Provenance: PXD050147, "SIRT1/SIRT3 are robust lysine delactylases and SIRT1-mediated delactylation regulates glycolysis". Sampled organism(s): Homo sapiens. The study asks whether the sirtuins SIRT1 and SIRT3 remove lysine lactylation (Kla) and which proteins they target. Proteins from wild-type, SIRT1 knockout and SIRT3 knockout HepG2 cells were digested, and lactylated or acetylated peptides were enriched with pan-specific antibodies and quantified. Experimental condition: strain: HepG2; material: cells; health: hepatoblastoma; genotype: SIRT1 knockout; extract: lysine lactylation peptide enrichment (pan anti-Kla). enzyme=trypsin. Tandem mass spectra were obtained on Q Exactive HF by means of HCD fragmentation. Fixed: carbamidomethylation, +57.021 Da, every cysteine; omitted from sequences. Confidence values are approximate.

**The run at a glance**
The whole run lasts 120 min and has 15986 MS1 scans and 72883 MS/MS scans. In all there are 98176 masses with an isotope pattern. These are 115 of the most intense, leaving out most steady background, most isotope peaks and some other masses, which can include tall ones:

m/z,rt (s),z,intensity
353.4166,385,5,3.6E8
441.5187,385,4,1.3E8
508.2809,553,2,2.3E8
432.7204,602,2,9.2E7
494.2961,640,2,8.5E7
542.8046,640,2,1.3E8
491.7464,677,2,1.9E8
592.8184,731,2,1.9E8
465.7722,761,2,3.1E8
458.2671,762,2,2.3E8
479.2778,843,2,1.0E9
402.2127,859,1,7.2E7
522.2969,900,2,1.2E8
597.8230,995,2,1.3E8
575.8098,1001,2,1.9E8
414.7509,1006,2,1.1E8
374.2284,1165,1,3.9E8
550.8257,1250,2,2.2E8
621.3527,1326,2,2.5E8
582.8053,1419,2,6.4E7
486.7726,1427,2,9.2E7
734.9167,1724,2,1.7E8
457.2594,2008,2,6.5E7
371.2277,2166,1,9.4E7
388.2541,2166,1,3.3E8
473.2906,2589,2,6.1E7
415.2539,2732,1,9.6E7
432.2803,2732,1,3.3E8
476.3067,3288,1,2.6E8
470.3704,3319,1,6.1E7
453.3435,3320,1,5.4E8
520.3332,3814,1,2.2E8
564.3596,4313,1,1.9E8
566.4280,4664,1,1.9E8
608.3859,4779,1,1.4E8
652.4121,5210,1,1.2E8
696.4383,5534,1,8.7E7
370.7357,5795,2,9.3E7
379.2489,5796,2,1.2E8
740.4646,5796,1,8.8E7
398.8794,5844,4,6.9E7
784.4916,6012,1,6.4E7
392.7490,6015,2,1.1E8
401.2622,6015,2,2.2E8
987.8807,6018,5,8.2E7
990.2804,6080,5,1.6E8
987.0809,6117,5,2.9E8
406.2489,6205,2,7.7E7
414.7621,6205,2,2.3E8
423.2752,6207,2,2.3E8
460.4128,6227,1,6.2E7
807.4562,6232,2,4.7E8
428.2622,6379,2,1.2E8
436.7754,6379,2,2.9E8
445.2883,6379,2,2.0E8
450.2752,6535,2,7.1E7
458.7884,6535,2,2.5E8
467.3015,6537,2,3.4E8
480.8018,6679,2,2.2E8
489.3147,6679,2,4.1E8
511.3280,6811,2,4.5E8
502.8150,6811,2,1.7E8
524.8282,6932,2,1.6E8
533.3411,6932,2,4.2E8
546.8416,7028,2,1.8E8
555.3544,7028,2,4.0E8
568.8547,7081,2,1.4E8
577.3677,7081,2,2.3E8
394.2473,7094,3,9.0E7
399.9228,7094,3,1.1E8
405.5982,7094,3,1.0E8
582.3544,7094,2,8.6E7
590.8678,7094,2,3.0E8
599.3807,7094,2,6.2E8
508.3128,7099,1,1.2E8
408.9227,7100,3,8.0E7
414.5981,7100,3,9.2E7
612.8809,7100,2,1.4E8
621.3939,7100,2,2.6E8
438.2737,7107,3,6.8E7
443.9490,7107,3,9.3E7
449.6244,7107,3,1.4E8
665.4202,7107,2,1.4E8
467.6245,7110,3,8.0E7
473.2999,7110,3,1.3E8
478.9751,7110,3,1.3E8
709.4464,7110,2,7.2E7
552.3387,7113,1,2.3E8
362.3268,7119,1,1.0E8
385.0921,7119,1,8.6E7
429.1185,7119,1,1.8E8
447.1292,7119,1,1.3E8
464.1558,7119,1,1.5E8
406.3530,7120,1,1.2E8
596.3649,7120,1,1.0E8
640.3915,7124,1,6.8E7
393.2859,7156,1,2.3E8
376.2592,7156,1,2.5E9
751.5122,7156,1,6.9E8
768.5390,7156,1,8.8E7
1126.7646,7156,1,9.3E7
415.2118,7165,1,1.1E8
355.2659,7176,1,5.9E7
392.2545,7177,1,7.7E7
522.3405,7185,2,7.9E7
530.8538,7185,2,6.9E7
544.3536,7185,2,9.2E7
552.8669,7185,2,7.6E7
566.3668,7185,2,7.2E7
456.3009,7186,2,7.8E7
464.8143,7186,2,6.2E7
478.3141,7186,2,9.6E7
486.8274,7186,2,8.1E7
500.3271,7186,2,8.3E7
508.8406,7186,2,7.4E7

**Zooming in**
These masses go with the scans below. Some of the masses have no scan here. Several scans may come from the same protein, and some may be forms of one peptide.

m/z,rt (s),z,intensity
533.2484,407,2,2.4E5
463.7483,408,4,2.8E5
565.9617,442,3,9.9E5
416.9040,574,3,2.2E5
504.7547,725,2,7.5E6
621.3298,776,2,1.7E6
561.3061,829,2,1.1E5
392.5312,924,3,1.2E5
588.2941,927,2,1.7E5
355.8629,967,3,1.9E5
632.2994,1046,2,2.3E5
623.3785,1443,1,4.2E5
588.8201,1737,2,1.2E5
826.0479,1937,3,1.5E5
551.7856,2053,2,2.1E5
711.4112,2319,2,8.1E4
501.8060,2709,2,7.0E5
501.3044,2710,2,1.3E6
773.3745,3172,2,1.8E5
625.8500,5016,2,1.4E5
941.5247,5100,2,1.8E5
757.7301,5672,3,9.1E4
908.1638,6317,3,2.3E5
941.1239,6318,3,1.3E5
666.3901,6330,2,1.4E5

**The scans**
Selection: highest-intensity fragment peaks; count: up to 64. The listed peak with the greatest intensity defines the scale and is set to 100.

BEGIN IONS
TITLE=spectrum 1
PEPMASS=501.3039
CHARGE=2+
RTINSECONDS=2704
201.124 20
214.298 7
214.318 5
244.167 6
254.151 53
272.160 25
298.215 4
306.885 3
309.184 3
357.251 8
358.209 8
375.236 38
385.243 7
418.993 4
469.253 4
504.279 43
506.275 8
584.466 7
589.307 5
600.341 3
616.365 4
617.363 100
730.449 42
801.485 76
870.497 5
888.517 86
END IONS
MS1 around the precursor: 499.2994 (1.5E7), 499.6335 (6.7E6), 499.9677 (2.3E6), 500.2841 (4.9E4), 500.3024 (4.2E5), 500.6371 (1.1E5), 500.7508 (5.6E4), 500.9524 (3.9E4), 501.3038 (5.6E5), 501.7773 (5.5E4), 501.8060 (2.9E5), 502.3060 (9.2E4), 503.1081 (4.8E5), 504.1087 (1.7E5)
Peptide call: ISAIIEK(+72.02)R
Assignment confidence: 0.75
Ions assigned:
617.363  y4
888.517  y7
801.485  y6
254.151  b3-H2O
504.279  y3
730.449  y5
375.236  y2
272.160  b3
201.124  b2
357.251  a4
358.209  y2-NH3
385.243  b4
244.167  a3
298.215  int. AII
600.341  y4-NH3
309.184  y4^2

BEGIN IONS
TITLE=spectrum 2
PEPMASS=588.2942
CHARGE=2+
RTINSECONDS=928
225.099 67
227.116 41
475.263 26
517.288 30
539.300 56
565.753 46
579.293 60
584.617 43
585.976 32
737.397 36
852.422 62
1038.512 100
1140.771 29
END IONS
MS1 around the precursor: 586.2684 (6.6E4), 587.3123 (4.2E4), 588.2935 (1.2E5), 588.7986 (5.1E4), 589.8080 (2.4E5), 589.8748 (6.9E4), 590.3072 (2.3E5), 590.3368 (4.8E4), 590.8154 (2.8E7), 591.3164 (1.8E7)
Peptide call: HSVDFK(+72.02)QSR
Assignment confidence: 0.85
Ions assigned:
1038.512  y8
225.099  b2
852.422  y6
579.293  precursor-H2O^2
737.397  y5

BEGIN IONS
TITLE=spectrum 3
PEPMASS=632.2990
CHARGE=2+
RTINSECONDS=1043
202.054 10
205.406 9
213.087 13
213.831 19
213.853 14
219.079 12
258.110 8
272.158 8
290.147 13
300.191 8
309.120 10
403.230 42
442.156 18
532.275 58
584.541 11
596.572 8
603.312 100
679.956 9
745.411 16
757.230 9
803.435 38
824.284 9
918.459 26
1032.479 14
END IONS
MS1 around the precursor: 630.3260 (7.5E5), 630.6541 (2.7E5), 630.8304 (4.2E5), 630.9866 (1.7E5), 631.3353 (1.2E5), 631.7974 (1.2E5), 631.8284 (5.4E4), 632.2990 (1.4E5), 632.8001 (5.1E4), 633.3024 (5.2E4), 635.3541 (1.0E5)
Peptide call: ETNDK(+72.02)AELDR picked at isotope +1
Assignment confidence: 0.90
Ions assigned:
603.312  y5
532.275  y4
403.230  y3
803.435  y6
918.459  y7
442.156  b4-H2O
290.147  y2
213.087  b2-H2O

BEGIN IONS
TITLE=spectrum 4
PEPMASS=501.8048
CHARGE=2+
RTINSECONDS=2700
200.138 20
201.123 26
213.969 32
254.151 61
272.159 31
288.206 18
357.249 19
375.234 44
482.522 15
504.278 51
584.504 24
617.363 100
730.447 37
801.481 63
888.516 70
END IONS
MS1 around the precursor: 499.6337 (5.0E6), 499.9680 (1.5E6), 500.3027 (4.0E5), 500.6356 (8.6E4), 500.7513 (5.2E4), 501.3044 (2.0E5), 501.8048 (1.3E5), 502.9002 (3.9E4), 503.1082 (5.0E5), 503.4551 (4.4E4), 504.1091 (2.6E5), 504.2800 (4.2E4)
Peptide call: ISAIIEK(+72.02)R picked at isotope +1
Assignment confidence: 0.90
Ions assigned:
617.363  y4
888.516  y7
801.481  y6
254.151  b3-H2O
504.278  y3
375.234  y2
730.447  y5
272.159  b3
201.123  b2

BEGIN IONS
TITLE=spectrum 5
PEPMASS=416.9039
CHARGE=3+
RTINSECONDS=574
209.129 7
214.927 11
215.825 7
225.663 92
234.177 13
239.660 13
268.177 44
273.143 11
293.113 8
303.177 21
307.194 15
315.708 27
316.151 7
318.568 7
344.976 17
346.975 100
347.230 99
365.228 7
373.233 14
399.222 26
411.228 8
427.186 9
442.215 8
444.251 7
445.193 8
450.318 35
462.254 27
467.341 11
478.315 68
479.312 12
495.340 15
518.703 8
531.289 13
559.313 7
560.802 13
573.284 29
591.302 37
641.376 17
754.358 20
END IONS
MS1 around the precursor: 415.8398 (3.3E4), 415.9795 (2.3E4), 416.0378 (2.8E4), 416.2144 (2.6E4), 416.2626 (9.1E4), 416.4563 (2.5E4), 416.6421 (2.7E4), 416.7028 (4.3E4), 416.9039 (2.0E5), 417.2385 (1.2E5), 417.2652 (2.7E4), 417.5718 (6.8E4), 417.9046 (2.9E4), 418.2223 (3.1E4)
Peptide call: KRPIYEDK(+72.02)K
Assignment confidence: 0.55
Not ruled out: KRPIYEDKK(+72.02) (0.35)
Ions assigned, assuming the first:
347.230  y2
478.315  b4-NH3
268.177  b2-NH3
591.302  y4
573.284  y4-H2O
462.254  y3
754.358  y5
641.376  b5-NH3
495.340  b4
239.660  b4-NH3^2
560.802  y8^2
293.113  int. YE
445.193  int. EDK(+72.02)
411.228  precursor-NH3^3
444.251  y3-H2O
316.151  int. DK(+72.02)
365.228  b3-NH3

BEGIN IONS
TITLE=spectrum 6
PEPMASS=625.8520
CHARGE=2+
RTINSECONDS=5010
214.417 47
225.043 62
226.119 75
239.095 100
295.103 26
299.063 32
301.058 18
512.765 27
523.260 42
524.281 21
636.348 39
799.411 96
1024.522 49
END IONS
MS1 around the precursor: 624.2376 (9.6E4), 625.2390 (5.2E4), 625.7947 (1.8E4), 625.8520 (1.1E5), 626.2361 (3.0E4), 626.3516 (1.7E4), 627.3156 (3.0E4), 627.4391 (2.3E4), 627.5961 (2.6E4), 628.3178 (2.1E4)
Peptide call: ILPQYIFNSR
Assignment confidence: 0.90
Ions assigned:
799.411  y6
1024.522  y8
523.260  y4
636.348  y5
512.765  y8^2

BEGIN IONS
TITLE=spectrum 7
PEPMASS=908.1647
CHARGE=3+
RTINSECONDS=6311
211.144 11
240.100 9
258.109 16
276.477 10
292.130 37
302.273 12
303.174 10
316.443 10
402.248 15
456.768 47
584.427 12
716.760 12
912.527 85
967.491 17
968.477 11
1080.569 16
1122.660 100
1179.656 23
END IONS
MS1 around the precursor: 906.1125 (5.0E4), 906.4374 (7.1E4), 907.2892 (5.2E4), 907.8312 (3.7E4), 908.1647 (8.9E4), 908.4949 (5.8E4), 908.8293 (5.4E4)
Peptide call: K(+72.02)LAQQYYLVYQEPIPTAQLVQR picked at isotope +1
Assignment confidence: 0.40
Ions assigned:
1122.660  y10
912.527  y8
456.768  y8^2
292.130  int. QY
1179.656  b9
967.491  b7
1080.569  b8
258.109  int. QE
402.248  y3
211.144  int. PI
303.174  y2
240.100  int. QE-H2O

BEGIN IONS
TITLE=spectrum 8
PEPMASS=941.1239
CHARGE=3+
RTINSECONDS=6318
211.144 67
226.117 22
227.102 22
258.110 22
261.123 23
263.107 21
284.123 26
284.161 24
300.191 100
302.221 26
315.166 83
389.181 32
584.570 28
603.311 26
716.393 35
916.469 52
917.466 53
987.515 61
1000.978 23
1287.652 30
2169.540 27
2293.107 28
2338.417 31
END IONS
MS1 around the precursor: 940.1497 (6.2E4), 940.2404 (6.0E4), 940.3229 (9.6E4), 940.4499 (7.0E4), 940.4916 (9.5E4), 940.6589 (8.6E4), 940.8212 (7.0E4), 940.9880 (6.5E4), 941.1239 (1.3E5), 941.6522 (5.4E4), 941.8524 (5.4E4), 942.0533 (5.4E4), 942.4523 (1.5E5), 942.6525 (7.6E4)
Peptide call: NK(+72.02)SEDSTKDDIDLDALAAEIEGAGAAK picked at isotope +2
Assignment confidence: 0.30
Not ruled out: NKSEDSTK(+72.02)DDIDLDALAAEIEGAGAAK picked at isotope +2 (0.10)
Ions assigned, assuming the first:
315.166  b2
987.515  y11
917.466  y10 13C
916.469  y10
716.393  y8
603.311  y7
258.110  int. EGA

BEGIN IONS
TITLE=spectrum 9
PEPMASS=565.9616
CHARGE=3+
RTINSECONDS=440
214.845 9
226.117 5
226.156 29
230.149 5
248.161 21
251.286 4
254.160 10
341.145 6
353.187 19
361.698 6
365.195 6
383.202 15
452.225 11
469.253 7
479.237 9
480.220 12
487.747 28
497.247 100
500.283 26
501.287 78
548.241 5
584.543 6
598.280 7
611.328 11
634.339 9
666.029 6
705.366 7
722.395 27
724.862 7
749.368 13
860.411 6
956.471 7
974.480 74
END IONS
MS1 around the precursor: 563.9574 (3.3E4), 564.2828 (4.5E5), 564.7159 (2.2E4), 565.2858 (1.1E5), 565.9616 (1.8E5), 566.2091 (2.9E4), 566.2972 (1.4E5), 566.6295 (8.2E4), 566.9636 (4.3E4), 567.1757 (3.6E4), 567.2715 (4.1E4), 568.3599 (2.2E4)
Peptide call: RPENPKPQDGK(+72.02)ETK
Assignment confidence: 0.75
Ions assigned:
497.247  b4
974.480  y8
226.156  int. PK
487.747  y8^2
722.395  b6
248.161  y2
353.187  b6-NH3^2
383.202  b3
749.368  y6
480.220  b4-NH3
254.160  b2
634.339  y5
479.237  b4-H2O
469.253  a4
724.862  b12^2
956.471  y8-H2O
598.280  int. PQDGK(+72.02)
705.366  b6-NH3
341.145  int. PEN
365.195  b3-H2O
860.411  y7-NH3
361.698  b6^2
226.117  int. PQ
230.149  y2-H2O

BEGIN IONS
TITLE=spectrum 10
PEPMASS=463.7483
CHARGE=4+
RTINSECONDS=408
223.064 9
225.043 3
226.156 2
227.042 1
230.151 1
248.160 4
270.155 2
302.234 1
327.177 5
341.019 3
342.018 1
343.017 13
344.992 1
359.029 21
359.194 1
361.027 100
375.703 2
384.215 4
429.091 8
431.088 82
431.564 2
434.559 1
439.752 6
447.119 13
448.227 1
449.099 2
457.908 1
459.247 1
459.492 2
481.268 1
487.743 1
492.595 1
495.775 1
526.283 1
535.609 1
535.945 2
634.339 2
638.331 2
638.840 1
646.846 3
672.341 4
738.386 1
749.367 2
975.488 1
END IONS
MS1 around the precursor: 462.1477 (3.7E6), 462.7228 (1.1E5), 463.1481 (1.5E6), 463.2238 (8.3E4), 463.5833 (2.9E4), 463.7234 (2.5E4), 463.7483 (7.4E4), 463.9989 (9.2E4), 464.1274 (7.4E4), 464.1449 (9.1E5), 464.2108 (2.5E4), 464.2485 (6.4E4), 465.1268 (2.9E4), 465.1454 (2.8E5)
Peptide call: RRPENPKPQDGK(+72.02)ETK
Assignment confidence: 0.40
Ions assigned:
439.752  b7^2
327.177  b5^2
248.160  y2
634.339  y5
638.331  b11^2
749.367  y6
375.703  b6^2
270.155  b4^2
459.492  precursor-NH3^4
535.945  b13^3 13C
487.743  y8^2
492.595  b12^3
738.386  b12^2
535.609  b13^3
459.247  precursor-H2O^4
230.151  y2-H2O
359.194  y3-H2O

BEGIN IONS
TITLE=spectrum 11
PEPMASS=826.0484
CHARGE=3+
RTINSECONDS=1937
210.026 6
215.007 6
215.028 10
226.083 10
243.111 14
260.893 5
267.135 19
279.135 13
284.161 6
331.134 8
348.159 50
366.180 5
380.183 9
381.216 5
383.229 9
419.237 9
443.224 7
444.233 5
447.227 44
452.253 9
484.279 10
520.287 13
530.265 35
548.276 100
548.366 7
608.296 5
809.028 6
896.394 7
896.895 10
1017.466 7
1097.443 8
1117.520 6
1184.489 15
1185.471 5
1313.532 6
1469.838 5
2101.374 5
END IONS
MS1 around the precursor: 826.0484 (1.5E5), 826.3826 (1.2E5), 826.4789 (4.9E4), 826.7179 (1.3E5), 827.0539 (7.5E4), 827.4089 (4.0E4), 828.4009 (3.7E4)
Peptide call: NQK(+72.02)NKPGPNIESGNEDDDASFK
Assignment confidence: 0.40
Ions assigned:
1184.489  y11
243.111  b2
279.135  b4^2
896.895  y17^2 13C
226.083  b2-NH3
452.253  y4
1097.443  y10
1017.466  y19^2
443.224  b3
896.394  y17^2
1313.532  y12
1117.520  y20^2
381.216  y3
366.180  int. PGPN

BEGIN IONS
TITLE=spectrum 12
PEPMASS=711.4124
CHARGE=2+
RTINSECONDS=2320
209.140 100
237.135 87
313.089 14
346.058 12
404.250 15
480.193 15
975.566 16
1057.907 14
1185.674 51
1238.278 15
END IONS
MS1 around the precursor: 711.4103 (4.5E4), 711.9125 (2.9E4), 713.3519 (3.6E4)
Peptide call: HVPLSGSQIVK(+72.02)GK
Assignment confidence: 0.35
Ions assigned:
209.140  a2
237.135  b2
1185.674  y11
975.566  y9
404.250  y3

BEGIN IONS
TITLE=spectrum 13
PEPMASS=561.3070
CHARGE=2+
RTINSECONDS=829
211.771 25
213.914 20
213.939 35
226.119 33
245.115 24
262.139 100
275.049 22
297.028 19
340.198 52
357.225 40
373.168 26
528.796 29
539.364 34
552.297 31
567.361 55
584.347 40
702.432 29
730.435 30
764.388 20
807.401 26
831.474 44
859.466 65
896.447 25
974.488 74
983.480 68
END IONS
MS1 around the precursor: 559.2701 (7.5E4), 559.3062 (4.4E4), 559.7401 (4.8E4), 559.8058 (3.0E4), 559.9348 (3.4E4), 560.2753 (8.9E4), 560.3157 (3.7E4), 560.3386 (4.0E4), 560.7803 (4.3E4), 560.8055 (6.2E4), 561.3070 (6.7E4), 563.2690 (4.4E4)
Peptide call: K(+72.02)RPIYEDK picked at isotope +1
Assignment confidence: 0.90
Ions assigned:
262.139  y2
974.488  b7
859.466  b6
567.361  b4
340.198  b2-NH3
831.474  a6
357.225  b2
539.364  a4
552.297  precursor-NH3^2
730.435  b5
702.432  a5
373.168  y3-H2O
245.115  y2-NH3
764.388  y6

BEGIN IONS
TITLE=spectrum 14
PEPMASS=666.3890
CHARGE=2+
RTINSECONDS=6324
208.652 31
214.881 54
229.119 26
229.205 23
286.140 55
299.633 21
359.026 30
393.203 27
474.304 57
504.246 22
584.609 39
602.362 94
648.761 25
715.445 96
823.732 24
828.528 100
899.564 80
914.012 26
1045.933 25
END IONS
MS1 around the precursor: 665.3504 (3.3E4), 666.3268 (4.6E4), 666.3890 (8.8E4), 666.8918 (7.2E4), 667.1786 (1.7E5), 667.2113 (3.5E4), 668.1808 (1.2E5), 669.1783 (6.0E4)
Peptide call: GLDFALLQK(+72.02)VR
Assignment confidence: 0.75
Ions assigned:
828.528  y6
715.445  y5
602.362  y4
899.564  y7
474.304  y3
286.140  b3
229.119  int. LD
504.246  b5

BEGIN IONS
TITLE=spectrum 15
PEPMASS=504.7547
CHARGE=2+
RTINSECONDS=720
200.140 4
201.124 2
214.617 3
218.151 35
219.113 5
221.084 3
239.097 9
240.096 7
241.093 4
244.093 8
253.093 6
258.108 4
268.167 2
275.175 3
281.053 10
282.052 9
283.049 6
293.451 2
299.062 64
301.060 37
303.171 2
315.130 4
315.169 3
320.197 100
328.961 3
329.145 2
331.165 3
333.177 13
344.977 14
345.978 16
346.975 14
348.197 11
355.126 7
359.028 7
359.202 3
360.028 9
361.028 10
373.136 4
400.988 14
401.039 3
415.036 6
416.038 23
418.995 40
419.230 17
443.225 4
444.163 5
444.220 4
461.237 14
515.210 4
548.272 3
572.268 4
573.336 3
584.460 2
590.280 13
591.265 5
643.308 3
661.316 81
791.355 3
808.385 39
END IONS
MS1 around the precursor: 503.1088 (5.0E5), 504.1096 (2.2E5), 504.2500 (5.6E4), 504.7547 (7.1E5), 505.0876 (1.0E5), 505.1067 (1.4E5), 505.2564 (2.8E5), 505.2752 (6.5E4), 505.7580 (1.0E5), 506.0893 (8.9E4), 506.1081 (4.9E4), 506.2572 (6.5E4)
Peptide call: K(+72.02)FAEQDAK
Assignment confidence: 0.75
Ions assigned:
320.197  a2
661.316  y6
808.385  y7
218.151  y2
419.230  b3
461.237  y4
333.177  y3
590.280  y5
348.197  b2
244.093  int. QD
355.126  int. EQD-H2O
240.096  int. EQ-H2O
219.113  int. FA
200.140  y2-H2O
443.225  y4-H2O
373.136  int. EQD
258.108  int. EQ
315.130  int. QDA
572.268  y5-H2O
548.272  b4
331.165  y6^2
791.355  b6
315.169  y3-H2O
643.308  y6-H2O
329.145  int. AEQ
201.124  y2-NH3

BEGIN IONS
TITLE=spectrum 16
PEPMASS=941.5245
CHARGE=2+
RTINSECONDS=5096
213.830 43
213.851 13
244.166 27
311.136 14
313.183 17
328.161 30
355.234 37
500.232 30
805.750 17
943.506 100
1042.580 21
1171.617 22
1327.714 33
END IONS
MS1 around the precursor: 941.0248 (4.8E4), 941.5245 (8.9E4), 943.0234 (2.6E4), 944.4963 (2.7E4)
Peptide call: LLQAQGVEVPSK(+72.02)DSLPK picked at isotope +1
Assignment confidence: 0.40
Ions assigned:
943.506  y8
355.234  b3
1327.714  y12
500.232  int. PSK(+72.02)D
328.161  int. QAQ
244.166  y2
1171.617  y10
1042.580  y9

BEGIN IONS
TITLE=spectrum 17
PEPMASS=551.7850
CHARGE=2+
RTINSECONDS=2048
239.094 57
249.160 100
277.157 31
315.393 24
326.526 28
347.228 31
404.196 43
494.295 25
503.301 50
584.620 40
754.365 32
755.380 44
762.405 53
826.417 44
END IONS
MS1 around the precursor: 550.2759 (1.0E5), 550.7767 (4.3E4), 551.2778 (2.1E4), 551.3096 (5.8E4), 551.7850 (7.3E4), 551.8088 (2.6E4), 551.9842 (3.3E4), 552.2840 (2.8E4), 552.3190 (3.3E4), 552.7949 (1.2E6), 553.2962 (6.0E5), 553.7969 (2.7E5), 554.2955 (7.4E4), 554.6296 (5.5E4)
Peptide call: IYANM(+15.99)FK(+72.02)K
Assignment confidence: 0.80
Not ruled out: IYANM(+15.99)FKK(+72.02) (0.05)
Ions assigned, assuming the first:
249.160  a2
755.380  y5
826.417  y6
347.228  y2
277.157  b2
494.295  y3

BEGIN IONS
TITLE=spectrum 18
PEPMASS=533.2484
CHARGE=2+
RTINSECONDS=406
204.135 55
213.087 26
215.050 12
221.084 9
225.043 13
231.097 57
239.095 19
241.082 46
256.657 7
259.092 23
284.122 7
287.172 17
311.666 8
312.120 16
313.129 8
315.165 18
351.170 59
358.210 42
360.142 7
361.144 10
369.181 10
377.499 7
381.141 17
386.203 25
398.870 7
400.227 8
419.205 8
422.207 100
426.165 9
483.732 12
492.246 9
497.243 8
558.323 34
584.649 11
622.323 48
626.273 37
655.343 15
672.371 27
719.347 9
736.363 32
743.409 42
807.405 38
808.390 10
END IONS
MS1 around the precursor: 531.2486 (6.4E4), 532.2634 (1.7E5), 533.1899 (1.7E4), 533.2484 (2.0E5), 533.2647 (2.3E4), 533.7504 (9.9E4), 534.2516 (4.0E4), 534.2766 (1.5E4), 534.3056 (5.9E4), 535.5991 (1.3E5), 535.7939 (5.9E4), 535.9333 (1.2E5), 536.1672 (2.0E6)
Peptide call: EEANK(+72.02)AM(+15.99)GK
Assignment confidence: 0.75
Ions assigned:
422.207  y4
351.170  y3
231.097  a2
204.135  y2
622.323  y5
241.082  b2-H2O
743.409  y7-CH4SO
358.210  y4-CH4SO
807.405  y7
626.273  b5-H2O
558.323  y5-CH4SO
736.363  y6
672.371  y6-CH4SO
386.203  int. ANK(+72.02)
259.092  b2
315.165  int. NK(+72.02)
287.172  y3-CH4SO
312.120  b3-H2O
719.347  y6-NH3
426.165  b4-H2O
311.666  y5^2

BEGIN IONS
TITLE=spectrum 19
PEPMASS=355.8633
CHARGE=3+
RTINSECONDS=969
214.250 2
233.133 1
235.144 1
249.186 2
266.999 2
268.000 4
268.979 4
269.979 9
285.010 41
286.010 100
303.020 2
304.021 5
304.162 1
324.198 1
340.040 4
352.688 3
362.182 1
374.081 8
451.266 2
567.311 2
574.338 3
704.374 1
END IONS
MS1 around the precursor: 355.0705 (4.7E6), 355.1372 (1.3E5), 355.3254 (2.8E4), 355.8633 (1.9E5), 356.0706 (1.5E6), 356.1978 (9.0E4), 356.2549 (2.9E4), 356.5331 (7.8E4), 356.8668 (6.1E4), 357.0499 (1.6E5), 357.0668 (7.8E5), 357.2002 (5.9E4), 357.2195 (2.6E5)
Peptide call: VYVHYK(+72.02)GK
Assignment confidence: 0.35
Not ruled out: VYVHYKGK(+72.02) (0.05)
Ions assigned, assuming the first:
352.688  y5^2
567.311  y4
235.144  a2
704.374  y5

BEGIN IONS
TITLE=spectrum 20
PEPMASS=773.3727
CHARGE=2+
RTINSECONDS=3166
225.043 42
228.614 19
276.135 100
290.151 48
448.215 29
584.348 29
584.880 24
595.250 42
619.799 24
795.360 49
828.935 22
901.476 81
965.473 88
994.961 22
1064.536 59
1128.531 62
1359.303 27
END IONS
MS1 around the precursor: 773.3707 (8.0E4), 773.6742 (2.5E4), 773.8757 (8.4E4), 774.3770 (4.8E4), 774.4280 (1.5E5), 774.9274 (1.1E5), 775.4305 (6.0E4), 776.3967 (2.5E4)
Peptide call: AAFQYGIK(+72.02)M(+15.99)SEGR
Assignment confidence: 0.75
Ions assigned:
276.135  int. FQ
965.473  y8
901.476  y8-CH4SO
1128.531  y9
1064.536  y9-CH4SO
795.360  y6
290.151  b3
595.250  y5
448.215  y4
619.799  y10-H2O^2

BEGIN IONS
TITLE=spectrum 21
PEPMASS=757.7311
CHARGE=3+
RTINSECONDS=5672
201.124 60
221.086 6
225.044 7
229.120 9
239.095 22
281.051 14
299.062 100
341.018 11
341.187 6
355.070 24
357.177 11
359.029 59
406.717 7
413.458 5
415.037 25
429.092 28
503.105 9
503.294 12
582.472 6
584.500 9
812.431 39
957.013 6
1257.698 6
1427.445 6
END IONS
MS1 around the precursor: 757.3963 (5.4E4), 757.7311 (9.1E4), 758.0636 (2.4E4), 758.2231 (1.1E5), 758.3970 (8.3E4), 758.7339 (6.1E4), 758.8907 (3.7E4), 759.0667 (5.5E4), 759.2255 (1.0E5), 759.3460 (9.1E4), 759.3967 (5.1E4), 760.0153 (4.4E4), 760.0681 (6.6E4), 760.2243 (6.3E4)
Peptide call: DLEGENIEIVFAKPPDQK(+72.02)R picked at isotope +1
Assignment confidence: 0.40
Ions assigned:
201.124  a2
812.431  y6
503.294  y3
357.177  int. ENI
229.120  b2
406.717  y6^2
1257.698  y10
957.013  y16^2

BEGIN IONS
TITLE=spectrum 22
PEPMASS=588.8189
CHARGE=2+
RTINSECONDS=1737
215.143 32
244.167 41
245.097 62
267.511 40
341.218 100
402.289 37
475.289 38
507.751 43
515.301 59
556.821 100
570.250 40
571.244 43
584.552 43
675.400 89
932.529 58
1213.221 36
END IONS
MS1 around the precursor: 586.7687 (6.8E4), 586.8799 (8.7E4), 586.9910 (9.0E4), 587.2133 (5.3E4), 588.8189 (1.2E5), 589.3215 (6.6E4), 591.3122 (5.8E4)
Peptide call: M(+15.99)PSGIK(+72.02)TNIK
Assignment confidence: 0.40
Ions assigned:
556.821  precursor-CH4SO^2
675.400  y5
245.097  b2
515.301  y9^2
932.529  y8
475.289  y4

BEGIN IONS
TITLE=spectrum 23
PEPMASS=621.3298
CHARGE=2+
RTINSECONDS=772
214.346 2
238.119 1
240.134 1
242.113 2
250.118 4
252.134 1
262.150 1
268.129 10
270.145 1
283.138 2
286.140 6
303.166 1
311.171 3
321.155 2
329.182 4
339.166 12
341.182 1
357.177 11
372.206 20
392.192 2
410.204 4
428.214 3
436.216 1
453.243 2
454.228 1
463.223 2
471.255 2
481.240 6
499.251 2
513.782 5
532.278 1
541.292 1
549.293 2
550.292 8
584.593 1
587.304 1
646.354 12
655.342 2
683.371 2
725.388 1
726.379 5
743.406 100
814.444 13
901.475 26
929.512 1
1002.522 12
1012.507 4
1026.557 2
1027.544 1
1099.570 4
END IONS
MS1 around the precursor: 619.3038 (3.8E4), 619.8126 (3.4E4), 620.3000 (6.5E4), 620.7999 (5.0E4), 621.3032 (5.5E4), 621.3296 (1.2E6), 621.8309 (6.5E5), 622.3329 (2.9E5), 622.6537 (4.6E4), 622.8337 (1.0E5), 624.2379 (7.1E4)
Peptide call: AAPTSAPPSK(+72.02)SR
Assignment confidence: 0.75
Ions assigned:
743.406  y6
901.475  y8
372.206  y6^2
814.444  y7
1002.522  y9
646.354  y5
357.177  int. APTS
268.129  int. PTS-H2O
550.292  y10^2
481.240  b6-H2O
286.140  int. PTS
726.379  y6-NH3
1099.570  y10
410.204  b5-H2O
428.214  b5
499.251  b6
471.255  a6
240.134  b3
454.228  int. PTSAP
270.145  int. APT
341.182  b4
262.150  y2
532.278  y4-NH3
725.388  y6-H2O
252.134  int. APT-H2O

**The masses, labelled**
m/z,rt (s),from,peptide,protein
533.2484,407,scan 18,EEANK(+72.02)AM(+15.99)GK (uncertain),"FKBP5, if the peptide is right"
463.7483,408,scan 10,RRPENPKPQDGK(+72.02)ETK (only a guess),"YBX1, if the peptide is right"
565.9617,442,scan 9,RPENPKPQDGK(+72.02)ETK (uncertain),"YBX1, if the peptide is right"
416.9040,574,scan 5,KRPIYEDK(+72.02)K (site uncertain),EIF5B
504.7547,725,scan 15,K(+72.02)FAEQDAK (uncertain),"FKBP5, if the peptide is right"
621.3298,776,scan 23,AAPTSAPPSK(+72.02)SR (uncertain),"IK, if the peptide is right"
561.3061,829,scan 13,K(+72.02)RPIYEDK picked at isotope +1,EIF5B
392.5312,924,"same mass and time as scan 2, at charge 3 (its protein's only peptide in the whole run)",HSVDFK(+72.02)QSR,ETV6 (rests on one peptide)
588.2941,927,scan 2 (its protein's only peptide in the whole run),HSVDFK(+72.02)QSR,ETV6 (rests on one peptide)
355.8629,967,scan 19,VYVHYK(+72.02)GK (only a guess),"FKBP5, if the peptide is right"
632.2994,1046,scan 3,ETNDK(+72.02)AELDR picked at isotope +1,IK
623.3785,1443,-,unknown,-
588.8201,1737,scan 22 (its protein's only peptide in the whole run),M(+15.99)PSGIK(+72.02)TNIK (only a guess),"MED8, if the peptide is right (rests on one peptide)"
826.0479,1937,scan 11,NQK(+72.02)NKPGPNIESGNEDDDASFK (only a guess),"EIF5B, if the peptide is right"
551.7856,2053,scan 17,IYANM(+15.99)FK(+72.02)K (site uncertain),FKBP5
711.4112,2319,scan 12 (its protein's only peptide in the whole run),HVPLSGSQIVK(+72.02)GK (only a guess),"POLR1G, if the peptide is right (rests on one peptide)"
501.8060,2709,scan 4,ISAIIEK(+72.02)R picked at isotope +1,IK
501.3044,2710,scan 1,ISAIIEK(+72.02)R (uncertain),"IK, if the peptide is right"
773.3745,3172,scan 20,AAFQYGIK(+72.02)M(+15.99)SEGR (uncertain),"IK, if the peptide is right"
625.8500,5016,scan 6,ILPQYIFNSR,EIF5B
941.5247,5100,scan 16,LLQAQGVEVPSK(+72.02)DSLPK picked at isotope +1 (only a guess),"EIF5B, if the peptide is right"
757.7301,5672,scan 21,DLEGENIEIVFAKPPDQK(+72.02)R picked at isotope +1 (only a guess),"SYNCRIP, if the peptide is right"
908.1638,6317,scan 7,K(+72.02)LAQQYYLVYQEPIPTAQLVQR picked at isotope +1 (only a guess),"PSMA2, if the peptide is right"
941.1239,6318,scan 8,NK(+72.02)SEDSTKDDIDLDALAAEIEGAGAAK picked at isotope +2 (only a guess),"EIF5B, if the peptide is right"
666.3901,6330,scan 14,GLDFALLQK(+72.02)VR (uncertain),"IK, if the peptide is right"

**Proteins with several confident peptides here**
- Scans 3 and 4: 2 peptides of Protein Red (IK, Q13123). These scans cover residues 521-530 and 535-542 of its 557 residues. Scans 1, 14, 20 and 23 may belong here too.
- Scans 5, 6 and 13: 3 peptides of Eukaryotic translation initiation factor 5B (EIF5B, O60841). These scans cover residues 442-450 and 1096-1105 of its 1220 residues. Scans 8, 11 and 16 may belong here too.